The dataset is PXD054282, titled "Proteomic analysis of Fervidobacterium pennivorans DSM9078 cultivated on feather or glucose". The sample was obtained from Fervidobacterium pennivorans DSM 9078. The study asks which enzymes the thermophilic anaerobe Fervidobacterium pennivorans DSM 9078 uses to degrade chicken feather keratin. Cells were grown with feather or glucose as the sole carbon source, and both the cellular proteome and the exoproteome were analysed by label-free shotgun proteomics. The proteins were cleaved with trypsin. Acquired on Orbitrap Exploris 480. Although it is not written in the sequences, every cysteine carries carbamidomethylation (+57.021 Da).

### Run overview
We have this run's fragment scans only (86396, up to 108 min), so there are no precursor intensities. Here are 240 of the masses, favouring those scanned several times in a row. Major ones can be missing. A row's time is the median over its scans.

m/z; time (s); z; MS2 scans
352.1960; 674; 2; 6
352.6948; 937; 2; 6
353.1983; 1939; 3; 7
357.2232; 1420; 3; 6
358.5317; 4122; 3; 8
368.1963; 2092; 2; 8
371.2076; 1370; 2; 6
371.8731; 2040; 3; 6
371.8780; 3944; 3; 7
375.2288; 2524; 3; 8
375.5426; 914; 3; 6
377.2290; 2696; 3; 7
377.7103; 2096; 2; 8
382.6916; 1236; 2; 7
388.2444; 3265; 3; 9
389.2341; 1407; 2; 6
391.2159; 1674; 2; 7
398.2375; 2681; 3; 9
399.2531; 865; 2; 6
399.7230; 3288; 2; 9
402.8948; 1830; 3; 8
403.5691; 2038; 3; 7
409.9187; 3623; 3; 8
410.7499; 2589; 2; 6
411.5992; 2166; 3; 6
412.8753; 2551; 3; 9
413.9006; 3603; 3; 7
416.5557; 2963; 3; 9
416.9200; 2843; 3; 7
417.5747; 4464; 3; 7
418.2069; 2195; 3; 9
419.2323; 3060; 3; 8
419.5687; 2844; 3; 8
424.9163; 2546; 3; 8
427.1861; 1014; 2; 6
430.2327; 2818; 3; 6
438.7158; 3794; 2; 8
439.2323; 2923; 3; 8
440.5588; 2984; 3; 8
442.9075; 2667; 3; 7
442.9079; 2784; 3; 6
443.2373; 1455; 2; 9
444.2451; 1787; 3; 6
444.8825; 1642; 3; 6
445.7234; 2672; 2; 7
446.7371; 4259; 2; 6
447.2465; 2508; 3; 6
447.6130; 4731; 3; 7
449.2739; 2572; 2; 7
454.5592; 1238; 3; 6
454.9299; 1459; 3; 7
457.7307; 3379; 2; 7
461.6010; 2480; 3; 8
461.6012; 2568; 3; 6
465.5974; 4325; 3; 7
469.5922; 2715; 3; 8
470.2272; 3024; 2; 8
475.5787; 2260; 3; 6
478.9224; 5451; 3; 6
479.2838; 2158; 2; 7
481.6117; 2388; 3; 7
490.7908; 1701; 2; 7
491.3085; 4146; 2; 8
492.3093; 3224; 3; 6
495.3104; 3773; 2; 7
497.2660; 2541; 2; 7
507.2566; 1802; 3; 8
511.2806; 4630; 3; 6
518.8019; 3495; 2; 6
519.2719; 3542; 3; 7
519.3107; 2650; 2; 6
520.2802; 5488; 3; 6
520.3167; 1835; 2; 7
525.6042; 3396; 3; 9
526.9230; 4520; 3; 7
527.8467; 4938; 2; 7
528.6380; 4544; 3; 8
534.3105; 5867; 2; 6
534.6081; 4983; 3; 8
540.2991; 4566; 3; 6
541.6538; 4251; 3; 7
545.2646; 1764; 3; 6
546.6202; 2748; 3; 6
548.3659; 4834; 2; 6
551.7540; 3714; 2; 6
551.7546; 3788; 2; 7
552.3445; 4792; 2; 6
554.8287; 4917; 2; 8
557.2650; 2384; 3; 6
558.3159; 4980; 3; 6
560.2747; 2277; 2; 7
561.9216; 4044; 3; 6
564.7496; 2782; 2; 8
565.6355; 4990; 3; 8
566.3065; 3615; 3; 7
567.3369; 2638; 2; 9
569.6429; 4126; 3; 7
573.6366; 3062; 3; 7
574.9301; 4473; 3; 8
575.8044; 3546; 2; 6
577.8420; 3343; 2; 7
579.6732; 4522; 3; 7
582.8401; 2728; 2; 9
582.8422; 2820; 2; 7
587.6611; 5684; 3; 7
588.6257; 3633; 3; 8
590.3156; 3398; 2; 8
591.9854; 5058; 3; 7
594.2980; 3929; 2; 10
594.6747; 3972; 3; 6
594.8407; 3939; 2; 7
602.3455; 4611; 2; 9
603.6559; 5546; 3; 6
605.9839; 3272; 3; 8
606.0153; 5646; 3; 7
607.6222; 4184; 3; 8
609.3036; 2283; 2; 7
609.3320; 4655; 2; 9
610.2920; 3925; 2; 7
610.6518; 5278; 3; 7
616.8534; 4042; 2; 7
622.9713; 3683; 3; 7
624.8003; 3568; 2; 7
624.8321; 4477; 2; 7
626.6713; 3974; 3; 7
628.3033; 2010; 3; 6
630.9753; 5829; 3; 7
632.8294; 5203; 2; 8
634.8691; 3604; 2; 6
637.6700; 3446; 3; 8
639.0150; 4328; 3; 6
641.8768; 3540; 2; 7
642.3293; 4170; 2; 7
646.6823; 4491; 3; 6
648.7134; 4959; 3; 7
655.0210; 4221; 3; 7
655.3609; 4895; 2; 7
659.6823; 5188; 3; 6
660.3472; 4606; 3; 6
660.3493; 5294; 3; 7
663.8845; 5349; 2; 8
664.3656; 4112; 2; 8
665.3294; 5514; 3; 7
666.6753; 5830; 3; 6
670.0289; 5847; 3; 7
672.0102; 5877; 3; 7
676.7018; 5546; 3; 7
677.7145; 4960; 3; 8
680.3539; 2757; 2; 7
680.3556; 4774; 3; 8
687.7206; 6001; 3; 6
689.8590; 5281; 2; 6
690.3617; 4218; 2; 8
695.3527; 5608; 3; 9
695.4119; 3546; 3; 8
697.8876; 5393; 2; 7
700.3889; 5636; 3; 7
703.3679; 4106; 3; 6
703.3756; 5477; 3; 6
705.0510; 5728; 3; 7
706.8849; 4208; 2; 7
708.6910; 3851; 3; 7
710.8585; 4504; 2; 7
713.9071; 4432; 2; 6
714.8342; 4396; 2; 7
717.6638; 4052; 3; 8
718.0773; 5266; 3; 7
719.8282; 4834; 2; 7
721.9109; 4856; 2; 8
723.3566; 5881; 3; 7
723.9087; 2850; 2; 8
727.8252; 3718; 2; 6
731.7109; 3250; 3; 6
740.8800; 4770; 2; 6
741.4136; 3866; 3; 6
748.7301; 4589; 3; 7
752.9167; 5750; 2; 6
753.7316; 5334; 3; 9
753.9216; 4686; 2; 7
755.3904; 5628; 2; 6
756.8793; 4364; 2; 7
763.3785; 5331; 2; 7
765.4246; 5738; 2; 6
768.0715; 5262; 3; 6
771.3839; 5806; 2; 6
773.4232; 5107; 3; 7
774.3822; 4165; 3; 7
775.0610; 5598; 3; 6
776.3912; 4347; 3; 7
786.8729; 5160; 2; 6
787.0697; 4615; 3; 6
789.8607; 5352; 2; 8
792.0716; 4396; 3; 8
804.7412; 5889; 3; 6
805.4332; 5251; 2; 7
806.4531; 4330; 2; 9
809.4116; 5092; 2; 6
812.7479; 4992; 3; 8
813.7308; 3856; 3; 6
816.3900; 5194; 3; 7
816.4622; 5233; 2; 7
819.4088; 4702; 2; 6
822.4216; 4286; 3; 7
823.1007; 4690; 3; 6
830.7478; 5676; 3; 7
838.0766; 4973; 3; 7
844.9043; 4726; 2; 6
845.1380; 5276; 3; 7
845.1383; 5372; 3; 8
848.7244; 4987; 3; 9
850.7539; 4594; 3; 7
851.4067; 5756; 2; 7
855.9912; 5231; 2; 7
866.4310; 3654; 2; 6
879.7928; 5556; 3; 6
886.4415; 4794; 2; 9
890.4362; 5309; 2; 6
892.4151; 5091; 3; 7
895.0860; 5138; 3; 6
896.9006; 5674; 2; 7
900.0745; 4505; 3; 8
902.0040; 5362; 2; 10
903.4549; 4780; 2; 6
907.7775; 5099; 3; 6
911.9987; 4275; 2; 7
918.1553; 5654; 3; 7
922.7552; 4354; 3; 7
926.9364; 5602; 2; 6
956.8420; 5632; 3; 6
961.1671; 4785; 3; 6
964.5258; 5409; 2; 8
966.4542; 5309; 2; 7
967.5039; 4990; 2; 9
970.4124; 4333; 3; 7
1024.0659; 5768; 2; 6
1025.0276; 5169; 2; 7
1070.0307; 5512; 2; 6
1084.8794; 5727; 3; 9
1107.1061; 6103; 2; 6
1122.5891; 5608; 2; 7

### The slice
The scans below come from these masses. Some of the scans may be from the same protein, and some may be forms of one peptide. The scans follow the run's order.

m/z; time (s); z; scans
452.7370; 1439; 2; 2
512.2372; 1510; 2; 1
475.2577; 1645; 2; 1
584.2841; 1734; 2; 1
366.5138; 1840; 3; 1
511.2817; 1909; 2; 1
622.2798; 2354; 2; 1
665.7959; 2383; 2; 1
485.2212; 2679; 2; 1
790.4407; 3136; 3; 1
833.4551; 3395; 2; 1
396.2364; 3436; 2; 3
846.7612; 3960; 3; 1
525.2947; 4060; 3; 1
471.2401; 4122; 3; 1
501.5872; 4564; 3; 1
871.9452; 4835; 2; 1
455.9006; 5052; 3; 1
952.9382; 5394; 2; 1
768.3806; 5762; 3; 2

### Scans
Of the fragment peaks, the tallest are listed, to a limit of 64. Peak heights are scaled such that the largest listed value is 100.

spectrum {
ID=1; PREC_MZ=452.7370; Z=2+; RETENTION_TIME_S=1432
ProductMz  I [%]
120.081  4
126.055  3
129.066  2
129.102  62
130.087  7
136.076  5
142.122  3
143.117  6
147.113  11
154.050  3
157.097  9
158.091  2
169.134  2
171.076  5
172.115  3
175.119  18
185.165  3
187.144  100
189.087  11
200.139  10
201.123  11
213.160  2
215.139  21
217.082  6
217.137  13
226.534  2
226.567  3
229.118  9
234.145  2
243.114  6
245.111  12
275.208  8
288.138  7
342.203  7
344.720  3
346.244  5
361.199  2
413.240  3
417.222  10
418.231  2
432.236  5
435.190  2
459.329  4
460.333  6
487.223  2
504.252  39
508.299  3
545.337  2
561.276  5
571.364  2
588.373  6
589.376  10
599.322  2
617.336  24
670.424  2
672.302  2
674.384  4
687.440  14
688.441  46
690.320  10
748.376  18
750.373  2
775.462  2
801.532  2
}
Annotation: 175.119 y1 +R, 417.222 y4 +GGQ, 504.252 y5 +S, 617.336 y6 +L, 748.376 y7 +M, 157.097 b2 +GV, 288.138 b3 +M, 158.091 y1-NH3, 487.223 y5-NH3, 599.322 y6-H2O, 129.102 a2
Assignment: GVMLSGGQR
Estimated probability: 0.99

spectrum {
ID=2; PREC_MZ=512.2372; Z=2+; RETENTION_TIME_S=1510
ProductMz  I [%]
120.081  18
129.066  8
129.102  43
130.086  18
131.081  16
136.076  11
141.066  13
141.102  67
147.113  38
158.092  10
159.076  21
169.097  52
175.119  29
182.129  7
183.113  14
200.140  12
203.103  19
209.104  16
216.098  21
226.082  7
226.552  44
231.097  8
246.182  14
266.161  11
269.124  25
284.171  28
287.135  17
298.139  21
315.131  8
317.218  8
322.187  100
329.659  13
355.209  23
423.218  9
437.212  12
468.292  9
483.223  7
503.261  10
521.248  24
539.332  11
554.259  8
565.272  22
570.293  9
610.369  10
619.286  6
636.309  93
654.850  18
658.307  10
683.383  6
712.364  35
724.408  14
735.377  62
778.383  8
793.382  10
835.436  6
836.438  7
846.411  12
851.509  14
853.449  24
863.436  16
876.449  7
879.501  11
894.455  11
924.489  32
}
Annotation: 147.113 y1 +K, 317.218 y3 +GI, 793.382 y7, 231.097 b2 +TE, 129.102 y1-H2O, 130.086 y1-NH3, 203.103 a2
Assignment: TEETMDGIK
Estimated probability: 0.30
Other contenders: anything else 0.70

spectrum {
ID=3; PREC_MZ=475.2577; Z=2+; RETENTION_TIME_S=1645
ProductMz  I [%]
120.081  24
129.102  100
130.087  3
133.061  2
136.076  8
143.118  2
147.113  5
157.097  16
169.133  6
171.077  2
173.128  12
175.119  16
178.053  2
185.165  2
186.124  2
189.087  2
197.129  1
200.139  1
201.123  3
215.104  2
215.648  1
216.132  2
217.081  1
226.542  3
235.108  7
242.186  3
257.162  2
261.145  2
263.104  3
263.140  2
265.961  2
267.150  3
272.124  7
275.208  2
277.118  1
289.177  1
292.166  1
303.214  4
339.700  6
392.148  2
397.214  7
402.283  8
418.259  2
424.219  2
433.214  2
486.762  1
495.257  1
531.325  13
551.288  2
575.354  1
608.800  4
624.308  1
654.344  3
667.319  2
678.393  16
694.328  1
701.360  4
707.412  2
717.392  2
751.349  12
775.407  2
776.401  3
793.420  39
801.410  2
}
Annotation: 175.119 y1 +R, 303.214 y2 +K, 402.283 y3 +V, 531.325 y4 +E, 678.393 y5 +F, 339.700 y5++, 793.420 y6 +D, 397.214 y6++, 157.097 b2 +GV, 272.124 b3 +D, 257.162 y4-H2O++, 776.401 y6-NH3, 129.102 a2, 215.104 int VD, 235.108 int DF-CO, 263.104 int DF, 277.118 int FE, 392.148 int DFE, 120.081 imm(F)
Assignment: GVDFEVKR
Estimated probability: 0.90

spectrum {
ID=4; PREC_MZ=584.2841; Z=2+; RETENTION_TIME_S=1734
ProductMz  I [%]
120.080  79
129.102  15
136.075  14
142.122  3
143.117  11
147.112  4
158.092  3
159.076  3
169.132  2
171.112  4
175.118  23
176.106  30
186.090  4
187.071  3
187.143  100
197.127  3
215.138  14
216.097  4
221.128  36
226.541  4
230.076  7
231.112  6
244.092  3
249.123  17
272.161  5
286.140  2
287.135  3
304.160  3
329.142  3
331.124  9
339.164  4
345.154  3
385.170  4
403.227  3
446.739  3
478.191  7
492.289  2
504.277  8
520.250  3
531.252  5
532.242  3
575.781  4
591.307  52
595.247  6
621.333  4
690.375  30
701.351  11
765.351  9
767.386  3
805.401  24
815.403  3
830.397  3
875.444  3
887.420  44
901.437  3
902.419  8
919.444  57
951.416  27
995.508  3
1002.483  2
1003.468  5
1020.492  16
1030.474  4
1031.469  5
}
Annotation: 175.118 y1 +R, 304.160 y2 +E, 403.227 y3 +V, 504.277 y4 +T, 591.307 y5 +S, 690.375 y6 +V, 805.401 y7 +D, 919.444 y8 +N, 1020.492 y9 +T, 249.123 b2 +FT, 478.191 b4 +ND, 158.092 y1-NH3, 287.135 y2-NH3, 901.437 y8-H2O, 902.419 y8-NH3, 1002.483 y9-H2O, 1003.468 y9-NH3, 231.112 b2-H2O, 345.154 b3-H2O, 221.128 a2, 216.097 int TN, 230.076 int ND, 329.142 int NDV, 331.124 int TND, 120.080 imm(F)
Assignment: FTNDVSTVER
Estimated probability: 0.99

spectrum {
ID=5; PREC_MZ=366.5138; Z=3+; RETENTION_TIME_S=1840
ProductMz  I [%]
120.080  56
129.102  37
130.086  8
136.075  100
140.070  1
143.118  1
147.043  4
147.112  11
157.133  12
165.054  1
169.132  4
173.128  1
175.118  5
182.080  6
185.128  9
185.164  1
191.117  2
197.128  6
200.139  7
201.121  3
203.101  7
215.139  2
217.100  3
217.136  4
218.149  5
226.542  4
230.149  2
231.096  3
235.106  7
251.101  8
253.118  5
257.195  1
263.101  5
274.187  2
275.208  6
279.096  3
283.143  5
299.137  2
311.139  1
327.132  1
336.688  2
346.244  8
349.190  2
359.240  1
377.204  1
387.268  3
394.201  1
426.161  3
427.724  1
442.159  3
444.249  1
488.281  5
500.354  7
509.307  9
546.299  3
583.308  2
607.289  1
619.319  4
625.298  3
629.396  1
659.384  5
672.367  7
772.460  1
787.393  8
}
Annotation: 147.112 y1 +K, 275.208 y2 +K, 346.244 y3 +A, 509.307 y4 +Y, 672.367 y5 +Y, 336.688 y5++, 787.393 y6 +D, 394.201 y6++, 311.139 b2 +YF, 426.161 b3 +D, 129.102 y1-H2O, 130.086 y1-NH3, 257.195 y2-H2O, 283.143 a2, 200.139 int AK, 235.106 int YA, 251.101 int DY-CO, 263.101 int FD, 279.096 int DY, 299.137 int YY-CO, 327.132 int YY, 442.159 int DYY, 120.080 imm(F), 136.075 imm(Y)
Assignment: YFDYYAKK
Estimated probability: 0.99

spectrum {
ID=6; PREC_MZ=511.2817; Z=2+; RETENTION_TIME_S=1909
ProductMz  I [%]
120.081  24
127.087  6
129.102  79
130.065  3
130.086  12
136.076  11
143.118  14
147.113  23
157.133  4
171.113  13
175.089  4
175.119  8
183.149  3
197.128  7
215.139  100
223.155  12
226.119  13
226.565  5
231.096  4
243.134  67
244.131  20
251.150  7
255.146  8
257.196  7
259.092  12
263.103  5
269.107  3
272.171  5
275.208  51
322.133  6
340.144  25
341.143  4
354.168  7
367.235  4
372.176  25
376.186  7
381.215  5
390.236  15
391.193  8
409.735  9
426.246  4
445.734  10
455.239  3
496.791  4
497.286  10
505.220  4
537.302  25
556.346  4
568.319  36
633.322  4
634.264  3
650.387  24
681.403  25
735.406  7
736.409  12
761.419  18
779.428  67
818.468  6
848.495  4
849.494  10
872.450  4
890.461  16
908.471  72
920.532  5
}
Annotation: 147.113 y1 +K, 275.208 y2 +K, 390.236 y3 +D, 537.302 y4 +F, 650.387 y5 +L, 779.428 y6 +E, 908.471 y7 +E, 243.134 b2 +IE, 372.176 b3 +E, 129.102 y1-H2O, 130.086 y1-NH3, 257.196 y2-H2O, 761.419 y6-H2O, 381.215 y6-H2O++, 890.461 y7-H2O, 445.734 y7-H2O++, 354.168 b3-H2O, 215.139 a2, 231.096 int EE-CO, 244.131 int DK, 259.092 int EE, 263.103 int FD, 376.186 int LFD, 120.081 imm(F)
Assignment: IEELFDKK
Estimated probability: 0.99

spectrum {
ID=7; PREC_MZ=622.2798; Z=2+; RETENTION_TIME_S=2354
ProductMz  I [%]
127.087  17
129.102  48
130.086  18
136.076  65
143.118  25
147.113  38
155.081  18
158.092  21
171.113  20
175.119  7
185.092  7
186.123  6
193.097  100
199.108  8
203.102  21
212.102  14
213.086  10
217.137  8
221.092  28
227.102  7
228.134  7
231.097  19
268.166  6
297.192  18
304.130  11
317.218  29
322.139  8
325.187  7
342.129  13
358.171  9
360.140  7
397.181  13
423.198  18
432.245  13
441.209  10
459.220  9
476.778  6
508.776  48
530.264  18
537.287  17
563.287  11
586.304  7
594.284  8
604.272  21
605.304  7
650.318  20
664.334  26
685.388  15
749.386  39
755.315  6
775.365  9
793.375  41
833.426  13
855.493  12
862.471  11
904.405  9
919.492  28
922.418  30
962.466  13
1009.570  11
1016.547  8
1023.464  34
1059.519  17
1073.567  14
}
Annotation: 147.113 y1 +K, 317.218 y3 +GI, 432.245 y4 +D, 563.287 y5 +M, 664.334 y6 +T, 793.375 y7 +E, 922.418 y8 +E, 1023.464 y9 +T, 221.092 b2 +GY, 322.139 b3 +T, 129.102 y1-H2O, 130.086 y1-NH3, 775.365 y7-H2O, 904.405 y8-H2O, 304.130 b3-H2O, 193.097 a2, 342.129 int TEE-H2O, 360.140 int TEE, 136.076 imm(Y)
Assignment: GYTEETMDGIK
Estimated probability: 0.99

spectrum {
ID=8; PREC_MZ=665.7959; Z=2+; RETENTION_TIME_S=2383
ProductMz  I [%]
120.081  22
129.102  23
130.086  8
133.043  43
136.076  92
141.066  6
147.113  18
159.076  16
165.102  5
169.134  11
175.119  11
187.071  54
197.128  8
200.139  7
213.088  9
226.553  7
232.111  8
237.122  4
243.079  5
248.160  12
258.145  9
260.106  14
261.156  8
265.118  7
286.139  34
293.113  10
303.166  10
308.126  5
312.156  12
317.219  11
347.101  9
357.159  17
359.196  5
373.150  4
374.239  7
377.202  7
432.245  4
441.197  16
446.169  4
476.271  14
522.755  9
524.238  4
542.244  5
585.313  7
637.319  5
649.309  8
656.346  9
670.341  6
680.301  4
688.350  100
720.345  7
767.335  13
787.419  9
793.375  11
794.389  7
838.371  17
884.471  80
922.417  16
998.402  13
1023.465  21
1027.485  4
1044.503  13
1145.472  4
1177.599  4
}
Against scan 7, the neutral mass is about 87.03 Da heavier. Recurring here: scan 7's y1, y3, y4, y7, y8 and y9. Shifted by that mass: that scan's b2 to 308.126 (b3 here).
Annotation: 147.113 y1 +K, 317.219 y3 +GI, 432.245 y4 +D, 793.375 y7 +ETM, 922.417 y8 +E, 1023.465 y9 +T, 308.126 b3 +SGY, 129.102 y1-H2O, 130.086 y1-NH3, 136.076 imm(Y)
Assignment: SGYTEETMDGIK
Estimated probability: 0.90

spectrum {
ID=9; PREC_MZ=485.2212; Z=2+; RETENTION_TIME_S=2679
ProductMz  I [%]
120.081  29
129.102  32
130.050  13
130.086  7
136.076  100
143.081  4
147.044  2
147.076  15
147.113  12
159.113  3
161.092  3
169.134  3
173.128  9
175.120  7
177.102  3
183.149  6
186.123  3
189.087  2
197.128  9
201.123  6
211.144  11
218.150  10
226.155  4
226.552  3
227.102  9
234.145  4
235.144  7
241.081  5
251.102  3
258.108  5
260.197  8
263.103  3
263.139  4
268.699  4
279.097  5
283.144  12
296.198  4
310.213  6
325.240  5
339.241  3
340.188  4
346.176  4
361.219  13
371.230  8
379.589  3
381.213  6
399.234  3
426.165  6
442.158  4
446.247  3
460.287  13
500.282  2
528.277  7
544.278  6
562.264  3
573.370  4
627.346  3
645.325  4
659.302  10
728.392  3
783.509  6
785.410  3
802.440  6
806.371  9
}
Relative to scan 5, this peptide measures about 128.09 Da lighter. Shared peaks include scan 5's b3 and y1. Shifted by that mass: that scan's y3 to 218.150 (y2 here), y4 to 381.213 (y3 here), y5 to 544.278 (y4 here), y6 to 659.302 (y5 here).
Annotation: 147.113 y1 +K, 218.150 y2 +A, 381.213 y3 +Y, 544.278 y4 +Y, 659.302 y5 +D, 806.371 y6 +F, 426.165 b3 +YFD, 129.102 y1-H2O, 130.086 y1-NH3, 201.123 y2-NH3, 283.144 a2, 251.102 int DY-CO, 263.103 int FD, 279.097 int DY, 442.158 int DYY, 120.081 imm(F), 136.076 imm(Y)
Assignment: YFDYYAK
Estimated probability: 0.99

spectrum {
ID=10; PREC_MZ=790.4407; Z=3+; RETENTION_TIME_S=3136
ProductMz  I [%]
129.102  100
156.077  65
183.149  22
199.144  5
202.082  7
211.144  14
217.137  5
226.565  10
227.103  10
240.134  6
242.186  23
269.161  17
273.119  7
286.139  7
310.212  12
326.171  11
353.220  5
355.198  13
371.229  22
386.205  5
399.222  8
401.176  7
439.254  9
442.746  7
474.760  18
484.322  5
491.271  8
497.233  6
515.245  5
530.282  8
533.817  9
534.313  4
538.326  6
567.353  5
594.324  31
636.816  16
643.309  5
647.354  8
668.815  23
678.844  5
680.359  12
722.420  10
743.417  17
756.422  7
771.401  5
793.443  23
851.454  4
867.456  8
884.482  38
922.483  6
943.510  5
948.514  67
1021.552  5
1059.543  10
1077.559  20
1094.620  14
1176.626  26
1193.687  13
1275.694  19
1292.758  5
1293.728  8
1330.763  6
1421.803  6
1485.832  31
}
Annotation: 156.077 y1 +H, 269.161 y2 +I, 594.324 y5 +PVE, 722.420 y6 +K, 851.454 y7 +E, 948.514 y8 +P, 474.760 y8++, 1077.559 y9 +E, 1176.626 y10 +V, 1275.694 y11 +V, 1485.832 y13 +PI, 743.417 y13++, 943.510 y17++, 242.186 b2 +LK, 371.229 b3 +E, 756.422 b7, 884.482 b8 +Q, 442.746 b8++, 491.271 b9++ +P, 1094.620 b10 +I, 1193.687 b11 +V, 1292.758 b12 +V, 1421.803 b13 +E, 240.134 y4-H2O++, 1059.543 y9-H2O, 530.282 y9-H2O++, 353.220 b3-H2O, 867.456 b8-NH3, 183.149 int PI-CO, 199.144 int VV, 202.082 int SN, 211.144 int PI, 227.103 int EP, 273.119 int SNA, 310.212 int PIV, 326.171 int VEP, 355.198 int PEK, 386.205 int ISNA, 401.176 int SNAQ, 439.254 int PVEI, 538.326 int PIVVE, 680.359 int PEKPVE
Assignment: LKEISNAQPIVVEPEKPVEIH
Estimated probability: 0.99

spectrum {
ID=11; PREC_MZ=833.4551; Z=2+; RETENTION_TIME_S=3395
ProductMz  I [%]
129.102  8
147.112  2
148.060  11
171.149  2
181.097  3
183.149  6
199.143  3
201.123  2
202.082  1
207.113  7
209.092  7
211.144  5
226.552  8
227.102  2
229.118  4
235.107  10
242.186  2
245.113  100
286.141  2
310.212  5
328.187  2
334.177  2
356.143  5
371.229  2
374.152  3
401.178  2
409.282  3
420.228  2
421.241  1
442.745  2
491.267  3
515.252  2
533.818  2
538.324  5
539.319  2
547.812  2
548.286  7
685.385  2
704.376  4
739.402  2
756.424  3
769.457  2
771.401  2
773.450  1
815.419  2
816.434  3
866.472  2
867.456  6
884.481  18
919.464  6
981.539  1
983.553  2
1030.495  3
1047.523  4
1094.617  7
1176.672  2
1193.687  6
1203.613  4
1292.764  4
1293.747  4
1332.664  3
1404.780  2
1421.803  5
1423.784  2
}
Compared with scan 10, the neutral mass is about 703.40 Da lighter. Shared peaks include that scan's b7, b8, b8++, b9++, b10, b11, b12 and b13. Moved by the same mass: scan 10's y8 to 245.113 (y2 here), y9 to 374.152 (y3 here).
Annotation: 148.060 y1 +E, 245.113 y2 +P, 374.152 y3 +E, 242.186 b2 +LK, 371.229 b3 +E, 685.385 b6 +ISN, 756.424 b7 +A, 884.481 b8 +Q, 442.745 b8++, 981.539 b9 +P, 491.267 b9++, 1094.617 b10 +I, 547.812 b10++, 1193.687 b11 +V, 1292.764 b12 +V, 1421.803 b13 +E, 227.102 y2-H2O, 356.143 y3-H2O, 739.402 b7-NH3, 866.472 b8-H2O, 867.456 b8-NH3, 1404.780 b13-NH3, 171.149 int VV-CO, 183.149 int PI-CO, 199.143 int VV, 201.123 int IS, 202.082 int SN, 211.144 int PI, 229.118 int VE, 310.212 int PIV, 328.187 int VVE, 401.178 int SNAQ, 409.282 int PIVV, 538.324 int PIVVE
Assignment: LKEISNAQPIVVEPE
Estimated probability: 0.99

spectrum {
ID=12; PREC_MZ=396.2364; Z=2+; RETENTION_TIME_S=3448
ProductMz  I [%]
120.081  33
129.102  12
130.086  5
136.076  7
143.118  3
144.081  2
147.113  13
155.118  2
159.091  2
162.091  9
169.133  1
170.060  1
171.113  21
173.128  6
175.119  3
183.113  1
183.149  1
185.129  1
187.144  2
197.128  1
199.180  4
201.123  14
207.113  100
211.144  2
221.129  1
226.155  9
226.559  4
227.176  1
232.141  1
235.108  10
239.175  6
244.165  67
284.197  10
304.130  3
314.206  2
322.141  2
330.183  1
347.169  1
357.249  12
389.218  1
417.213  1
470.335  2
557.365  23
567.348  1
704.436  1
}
Annotation: 147.113 y1 +K, 244.165 y2 +P, 357.249 y3 +L, 470.335 y4 +I, 557.365 y5 +S, 704.436 y6 +F, 235.108 b2 +SF, 322.141 b3 +S, 129.102 y1-H2O, 130.086 y1-NH3, 226.155 y2-H2O, 304.130 b3-H2O, 417.213 b4-H2O, 207.113 a2, 173.128 int SI-CO, 183.113 int SI-H2O, 183.149 int LP-CO, 199.180 int IL-CO, 201.123 int SI, 211.144 int LP, 227.176 int IL, 314.206 int SIL, 120.081 imm(F)
Assignment: SFSILPK
Estimated probability: 0.99

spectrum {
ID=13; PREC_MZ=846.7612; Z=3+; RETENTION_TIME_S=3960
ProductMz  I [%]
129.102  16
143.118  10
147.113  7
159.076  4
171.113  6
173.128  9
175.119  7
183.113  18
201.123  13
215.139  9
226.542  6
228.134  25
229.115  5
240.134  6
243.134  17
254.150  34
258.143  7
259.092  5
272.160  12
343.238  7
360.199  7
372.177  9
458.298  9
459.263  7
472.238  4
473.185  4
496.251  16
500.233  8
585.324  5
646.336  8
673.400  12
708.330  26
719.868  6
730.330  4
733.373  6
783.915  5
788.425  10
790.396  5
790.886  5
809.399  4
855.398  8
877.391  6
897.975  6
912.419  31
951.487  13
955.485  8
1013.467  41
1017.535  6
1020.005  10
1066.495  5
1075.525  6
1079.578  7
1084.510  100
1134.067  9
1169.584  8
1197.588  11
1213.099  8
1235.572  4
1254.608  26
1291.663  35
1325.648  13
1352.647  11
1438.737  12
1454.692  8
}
Annotation: 175.119 y1 +R, 360.199 y3 +GQ, 459.263 y4 +V, 673.400 y6 +TI, 788.425 y7 +D, 951.487 y8 +Y, 1079.578 y9 +K, 1291.663 y11 +PD, 646.336 y11++, 1438.737 y12 +F, 719.868 y12++, 783.915 y13++ +K, 897.975 y15++ +VE, 955.485 y16++ +D, 1020.005 y17++ +E, 1134.067 y19++ +VE, 1169.584 y20++ +A, 1213.099 y21++ +S, 201.123 b2 +LS, 272.160 b3 +A, 1075.525 y18-H2O++, 183.113 b2-H2O, 254.150 b3-H2O, 173.128 a2, 143.118 int AV-CO, 159.076 int SA, 171.113 int AV, 215.139 int TI, 240.134 int EK-H2O, 258.143 int EK, 259.092 int EE, 472.238 int DVEK, 473.185 int VEED
Assignment: LSAVEEDVEKFPDKYDTIVGQR
Estimated probability: 0.99

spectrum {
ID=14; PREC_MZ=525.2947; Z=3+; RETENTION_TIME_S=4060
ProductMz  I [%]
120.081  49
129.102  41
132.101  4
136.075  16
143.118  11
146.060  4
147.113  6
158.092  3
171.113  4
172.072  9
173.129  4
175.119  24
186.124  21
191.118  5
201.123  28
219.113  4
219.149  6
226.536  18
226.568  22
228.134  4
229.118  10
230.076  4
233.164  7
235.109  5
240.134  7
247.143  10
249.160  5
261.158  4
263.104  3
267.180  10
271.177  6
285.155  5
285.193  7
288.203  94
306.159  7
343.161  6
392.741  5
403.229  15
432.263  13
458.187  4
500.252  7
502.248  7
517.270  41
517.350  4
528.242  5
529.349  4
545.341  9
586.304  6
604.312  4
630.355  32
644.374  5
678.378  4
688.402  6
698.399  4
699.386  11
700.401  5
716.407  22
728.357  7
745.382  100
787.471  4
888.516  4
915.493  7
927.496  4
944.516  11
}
Annotation: 175.119 y1 +R, 288.203 y2 +I, 403.229 y3 +D, 517.270 y4 +N, 630.355 y5 +I, 745.382 y6 +D, 915.493 y8 +GI, 186.124 b2 +GK, 285.193 b3 +V, 432.263 b4 +F, 545.341 b5 +I, 716.407 b7 +NG, 944.516 b9 +ID, 158.092 y1-NH3, 271.177 y2-NH3, 500.252 y4-NH3, 728.357 y6-NH3, 267.180 b3-H2O, 698.399 b7-H2O, 699.386 b7-NH3, 927.496 b9-NH3, 517.350 a5, 143.118 int GI-CO, 171.113 int GI, 172.072 int NG, 201.123 int ID-CO, 219.149 int VF-CO, 228.134 int IN, 229.118 int ID, 230.076 int ND, 233.164 int FI-CO, 247.143 int VF, 261.158 int FI, 285.155 int ING, 343.161 int DIN, 458.187 int DIND, 120.081 imm(F)
Assignment: GKVFINGIDINDIR
Estimated probability: 0.99

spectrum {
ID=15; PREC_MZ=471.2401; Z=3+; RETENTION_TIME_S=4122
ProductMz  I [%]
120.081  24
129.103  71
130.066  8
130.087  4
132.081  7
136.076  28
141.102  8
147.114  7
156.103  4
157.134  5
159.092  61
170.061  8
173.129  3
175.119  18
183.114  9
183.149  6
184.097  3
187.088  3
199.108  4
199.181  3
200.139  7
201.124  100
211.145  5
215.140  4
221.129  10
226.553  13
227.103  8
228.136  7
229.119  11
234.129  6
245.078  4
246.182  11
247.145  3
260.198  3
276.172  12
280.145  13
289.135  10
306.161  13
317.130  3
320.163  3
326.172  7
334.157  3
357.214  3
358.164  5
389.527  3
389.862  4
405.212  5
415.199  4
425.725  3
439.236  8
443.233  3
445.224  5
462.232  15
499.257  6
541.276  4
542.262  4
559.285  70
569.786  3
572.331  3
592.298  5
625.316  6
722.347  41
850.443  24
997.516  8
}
Annotation: 175.119 y1 +R, 405.212 y3 +TE, 462.232 y4 +G, 559.285 y5 +P, 280.145 y5++, 722.347 y6 +Y, 850.443 y7 +K, 425.725 y7++, 997.516 y8 +F, 499.257 y8++, 592.298 y9++ +W, 229.119 b2 +DL, 415.199 b3 +W, 541.276 y5-H2O, 542.262 y5-NH3, 201.124 a2, 276.172 int FK, 306.161 int WF-CO, 334.157 int WF, 439.236 int FKY, 625.316 int WFKY, 120.081 imm(F), 136.076 imm(Y), 159.092 imm(W)
Assignment: DLWFKYPGTER
Estimated probability: 0.99

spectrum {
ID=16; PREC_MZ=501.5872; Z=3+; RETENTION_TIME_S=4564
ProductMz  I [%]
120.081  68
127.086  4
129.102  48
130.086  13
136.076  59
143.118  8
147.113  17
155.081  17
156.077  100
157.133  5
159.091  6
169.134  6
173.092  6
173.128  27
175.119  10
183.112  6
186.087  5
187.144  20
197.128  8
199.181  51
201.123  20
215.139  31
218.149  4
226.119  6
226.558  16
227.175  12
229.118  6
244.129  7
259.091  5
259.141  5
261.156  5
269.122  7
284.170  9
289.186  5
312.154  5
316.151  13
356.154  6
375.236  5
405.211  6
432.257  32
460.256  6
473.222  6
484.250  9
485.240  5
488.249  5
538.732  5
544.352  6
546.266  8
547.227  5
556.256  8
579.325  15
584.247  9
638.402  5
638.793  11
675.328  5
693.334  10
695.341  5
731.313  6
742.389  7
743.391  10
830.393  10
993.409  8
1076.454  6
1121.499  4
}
Annotation: 156.077 y1 +H, 284.170 y2 +K, 546.266 y4 +FD, 693.334 y5 +F, 830.393 y6 +H, 1076.454 y8 +DM, 538.732 y8++, 638.793 y10++ +SL, 695.341 y11++ +L, 227.175 b2 +IL, 675.328 y5-H2O, 199.181 a2, 316.151 int SLD, 547.227 int HFFD, 120.081 imm(F)
Assignment: ILSLDMHFFDKH
Estimated probability: 0.99

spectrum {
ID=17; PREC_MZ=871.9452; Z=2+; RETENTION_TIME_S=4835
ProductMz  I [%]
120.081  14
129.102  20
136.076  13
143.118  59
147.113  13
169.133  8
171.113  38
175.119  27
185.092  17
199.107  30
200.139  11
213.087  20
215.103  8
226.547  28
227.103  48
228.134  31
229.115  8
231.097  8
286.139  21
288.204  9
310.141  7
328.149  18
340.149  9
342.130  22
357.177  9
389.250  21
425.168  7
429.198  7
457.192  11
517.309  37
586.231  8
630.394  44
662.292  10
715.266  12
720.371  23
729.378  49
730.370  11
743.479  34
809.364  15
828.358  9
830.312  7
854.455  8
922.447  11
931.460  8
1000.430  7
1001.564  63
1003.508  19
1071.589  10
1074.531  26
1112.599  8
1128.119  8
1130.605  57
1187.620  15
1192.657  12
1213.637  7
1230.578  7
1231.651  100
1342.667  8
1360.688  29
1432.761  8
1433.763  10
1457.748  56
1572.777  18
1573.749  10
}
Annotation: 175.119 y1 +R, 288.204 y2 +L, 389.250 y3 +T, 517.309 y4 +Q, 630.394 y5 +I, 743.479 y6 +I, 1001.564 y8 +EE, 1130.605 y9 +E, 1231.651 y10 +T, 1360.688 y11 +E, 1457.748 y12 +P, 729.378 y12++, 1572.777 y13 +D, 171.113 b2 +AV, 286.139 b3 +D, 1112.599 y9-H2O, 1213.637 y10-H2O, 720.371 y12-H2O++, 143.118 a2, 185.092 int DP-CO, 199.107 int PE-CO, 213.087 int DP, 215.103 int VD, 227.103 int PE, 231.097 int ET, 310.141 int PET-H2O, 328.149 int PET, 342.130 int DPE, 457.192 int PETE, 586.231 int PETEE
Assignment: AVDPETEEEIIQTLR
Estimated probability: 0.99

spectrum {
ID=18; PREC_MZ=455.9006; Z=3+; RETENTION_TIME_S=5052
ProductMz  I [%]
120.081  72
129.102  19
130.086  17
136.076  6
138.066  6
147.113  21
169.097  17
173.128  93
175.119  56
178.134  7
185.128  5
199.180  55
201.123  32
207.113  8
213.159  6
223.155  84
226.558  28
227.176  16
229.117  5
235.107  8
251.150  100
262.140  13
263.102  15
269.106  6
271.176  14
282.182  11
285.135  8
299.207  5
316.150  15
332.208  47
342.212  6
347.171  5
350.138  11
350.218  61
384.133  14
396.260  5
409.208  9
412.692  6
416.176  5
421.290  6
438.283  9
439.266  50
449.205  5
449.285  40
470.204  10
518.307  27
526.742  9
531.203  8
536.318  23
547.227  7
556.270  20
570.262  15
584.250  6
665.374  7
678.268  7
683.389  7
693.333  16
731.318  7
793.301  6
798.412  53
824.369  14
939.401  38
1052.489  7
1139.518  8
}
Relative to scan 16, the neutral mass is about 137.06 Da lighter. Recurring here: scan 16's b2. Moved by the same mass: scan 16's y2 to 147.113 (y1 here), y4 to 409.208 (y3 here), y5 to 556.270 (y4 here), y6 to 693.333 (y5 here), y8 to 939.401 (y7 here).
Annotation: 147.113 y1 +K, 262.140 y2 +D, 409.208 y3 +F, 556.270 y4 +F, 693.333 y5 +H, 347.171 y5++, 824.369 y6 +M, 412.692 y6++, 939.401 y7 +D, 470.204 y7++, 1052.489 y8 +L, 526.742 y8++, 1139.518 y9 +S, 570.262 y9++, 227.176 b2 +IL, 129.102 y1-H2O, 130.086 y1-NH3, 199.180 a2, 316.150 int SLD, 384.133 int DMH, 416.176 int MHF, 531.203 int DMHF, 547.227 int HFFD, 120.081 imm(F)
Assignment: ILSLDMHFFDK
Estimated probability: 0.99

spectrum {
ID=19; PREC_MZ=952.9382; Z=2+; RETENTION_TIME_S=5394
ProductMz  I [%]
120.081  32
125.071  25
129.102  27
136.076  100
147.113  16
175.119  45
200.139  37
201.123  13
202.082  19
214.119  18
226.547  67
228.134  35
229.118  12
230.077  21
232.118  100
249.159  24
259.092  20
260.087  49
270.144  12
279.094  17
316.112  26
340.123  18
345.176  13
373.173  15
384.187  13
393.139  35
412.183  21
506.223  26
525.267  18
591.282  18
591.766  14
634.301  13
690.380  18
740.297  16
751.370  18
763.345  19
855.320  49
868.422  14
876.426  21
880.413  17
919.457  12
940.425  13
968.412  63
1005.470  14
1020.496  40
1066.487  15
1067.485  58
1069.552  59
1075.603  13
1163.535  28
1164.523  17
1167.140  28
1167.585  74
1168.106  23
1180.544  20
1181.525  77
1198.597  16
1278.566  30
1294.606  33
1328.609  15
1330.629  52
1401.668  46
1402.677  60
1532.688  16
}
Relative to scan 4, the neutral mass is about 737.31 Da heavier. Recurring here: that scan's y1, y6, y8 and y9.
Annotation: 175.119 y1 +R, 690.380 y6, 919.457 y8 +ND, 1020.496 y9 +T, 1167.585 y10 +F, 1330.629 y11 +Y, 1401.668 y12 +A, 1532.688 y13 +M, 260.087 b3 +SGD, 373.173 b4 +I, 968.412 b9-H2O, 345.176 a4, 120.081 imm(F), 136.076 imm(Y), 1402.677 y12 13C
Assignment: SGDIMAYFTNDVSTVER
Estimated probability: 0.99

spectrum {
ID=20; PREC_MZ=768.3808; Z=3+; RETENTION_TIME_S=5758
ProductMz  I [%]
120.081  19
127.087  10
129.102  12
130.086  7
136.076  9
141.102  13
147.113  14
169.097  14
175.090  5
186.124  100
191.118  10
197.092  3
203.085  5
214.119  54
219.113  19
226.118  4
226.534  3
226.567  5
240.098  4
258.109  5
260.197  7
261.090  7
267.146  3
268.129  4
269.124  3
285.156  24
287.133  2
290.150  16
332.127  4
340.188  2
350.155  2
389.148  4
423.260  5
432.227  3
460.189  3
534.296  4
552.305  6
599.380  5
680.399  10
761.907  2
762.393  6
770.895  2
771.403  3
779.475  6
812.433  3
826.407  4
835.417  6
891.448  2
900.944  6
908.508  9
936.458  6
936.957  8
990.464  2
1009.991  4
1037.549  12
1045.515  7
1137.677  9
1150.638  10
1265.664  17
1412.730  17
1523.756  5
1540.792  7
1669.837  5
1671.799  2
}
Annotation: 147.113 y1 +K, 260.197 y2 +I, 423.260 y3 +Y, 552.305 y4 +E, 680.399 y5 +K, 779.475 y6 +V, 908.508 y7 +E, 1037.549 y8 +E, 1150.638 y9 +L, 1265.664 y10 +D, 1412.730 y11 +F, 1540.792 y12 +Q, 770.895 y12++, 1669.837 y13 +E, 835.417 y13++, 900.944 y14++ +M, 936.458 y15++ +A, 1009.991 y16++ +F, 1045.515 y17++ +A, 214.119 b2 +NV, 285.156 b3 +A, 432.227 b4 +F, 129.102 y1-H2O, 130.086 y1-NH3, 534.296 y4-H2O, 1523.756 y12-NH3, 762.393 y12-NH3++, 826.407 y13-H2O++, 197.092 b2-NH3, 267.146 b3-H2O, 268.129 b3-NH3, 186.124 a2, 175.090 int AM-CO, 191.118 int AF-CO, 203.085 int AM, 219.113 int AF, 240.098 int EQ-H2O, 258.109 int EQ, 261.090 int ME, 290.150 int AFA, 332.127 int AME, 350.155 int FAM, 389.148 int MEQ, 460.189 int AMEQ, 120.081 imm(F), 136.076 imm(Y), 771.403 y12++ 13C, 936.957 y15++ 13C
Assignment: NVAFAMEQFDLEEVKEYIK
Estimated probability: 0.99

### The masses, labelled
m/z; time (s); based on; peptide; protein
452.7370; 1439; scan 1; GVMLSGGQR; ABC-type multidrug transport system, ATPase and permease component (H9UD40)
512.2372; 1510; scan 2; TEETMDGIK (only a guess); ABC-type multidrug transport system, ATPase and permease component (H9UD40), if the peptide is right
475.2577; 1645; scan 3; GVDFEVKR; ABC-type multidrug transport system, ATPase and permease component (H9UD40)
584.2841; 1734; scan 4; FTNDVSTVER; ABC-type multidrug transport system, ATPase and permease component (H9UD40)
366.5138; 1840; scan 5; YFDYYAKK; ABC-type multidrug transport system, ATPase and permease component (H9UD40)
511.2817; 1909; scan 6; IEELFDKK; ABC-type multidrug transport system, ATPase and permease component (H9UD40)
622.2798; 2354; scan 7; GYTEETMDGIK; ABC-type multidrug transport system, ATPase and permease component (H9UD40)
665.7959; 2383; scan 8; SGYTEETMDGIK; ABC-type multidrug transport system, ATPase and permease component (H9UD40)
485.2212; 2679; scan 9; YFDYYAK; ABC-type multidrug transport system, ATPase and permease component (H9UD40)
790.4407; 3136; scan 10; LKEISNAQPIVVEPEKPVEIH; ABC-type multidrug transport system, ATPase and permease component (H9UD40)
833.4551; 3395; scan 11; LKEISNAQPIVVEPE; ABC-type multidrug transport system, ATPase and permease component (H9UD40)
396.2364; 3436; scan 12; SFSILPK; ABC-type multidrug transport system, ATPase and permease component (H9UD40)
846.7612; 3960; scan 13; LSAVEEDVEKFPDKYDTIVGQR; ABC-type multidrug transport system, ATPase and permease component (H9UD40)
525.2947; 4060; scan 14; GKVFINGIDINDIR; ABC-type multidrug transport system, ATPase and permease component (H9UD40)
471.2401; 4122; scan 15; DLWFKYPGTER; ABC-type multidrug transport system, ATPase and permease component (H9UD40)
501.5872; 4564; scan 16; ILSLDMHFFDKH; ABC-type multidrug transport system, ATPase and permease component (H9UD40)
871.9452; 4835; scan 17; AVDPETEEEIIQTLR; ABC-type multidrug transport system, ATPase and permease component (H9UD40)
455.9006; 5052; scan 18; ILSLDMHFFDK; ABC-type multidrug transport system, ATPase and permease component (H9UD40)
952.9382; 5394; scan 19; SGDIMAYFTNDVSTVER; ABC-type multidrug transport system, ATPase and permease component (H9UD40)
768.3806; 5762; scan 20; NVAFAMEQFDLEEVKEYIK; ABC-type multidrug transport system, ATPase and permease component (H9UD40)

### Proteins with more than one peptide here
- Scans 1, 3, 4, 5, 6, 7, 8, 9, 10, 11, 12, 13, 14, 15, 16, 17, 18, 19 and 20: 19 peptides of ABC-type multidrug transport system, ATPase and permease component (Ferpe_1356, H9UD40). These scans cover residues 110-117, 123-134, 136-152, 220-231, 235-249, 334-354, 363-373, 378-385, 415-428, 453-502 and 526-540 of its 600 residues. Scan 2 may belong here too.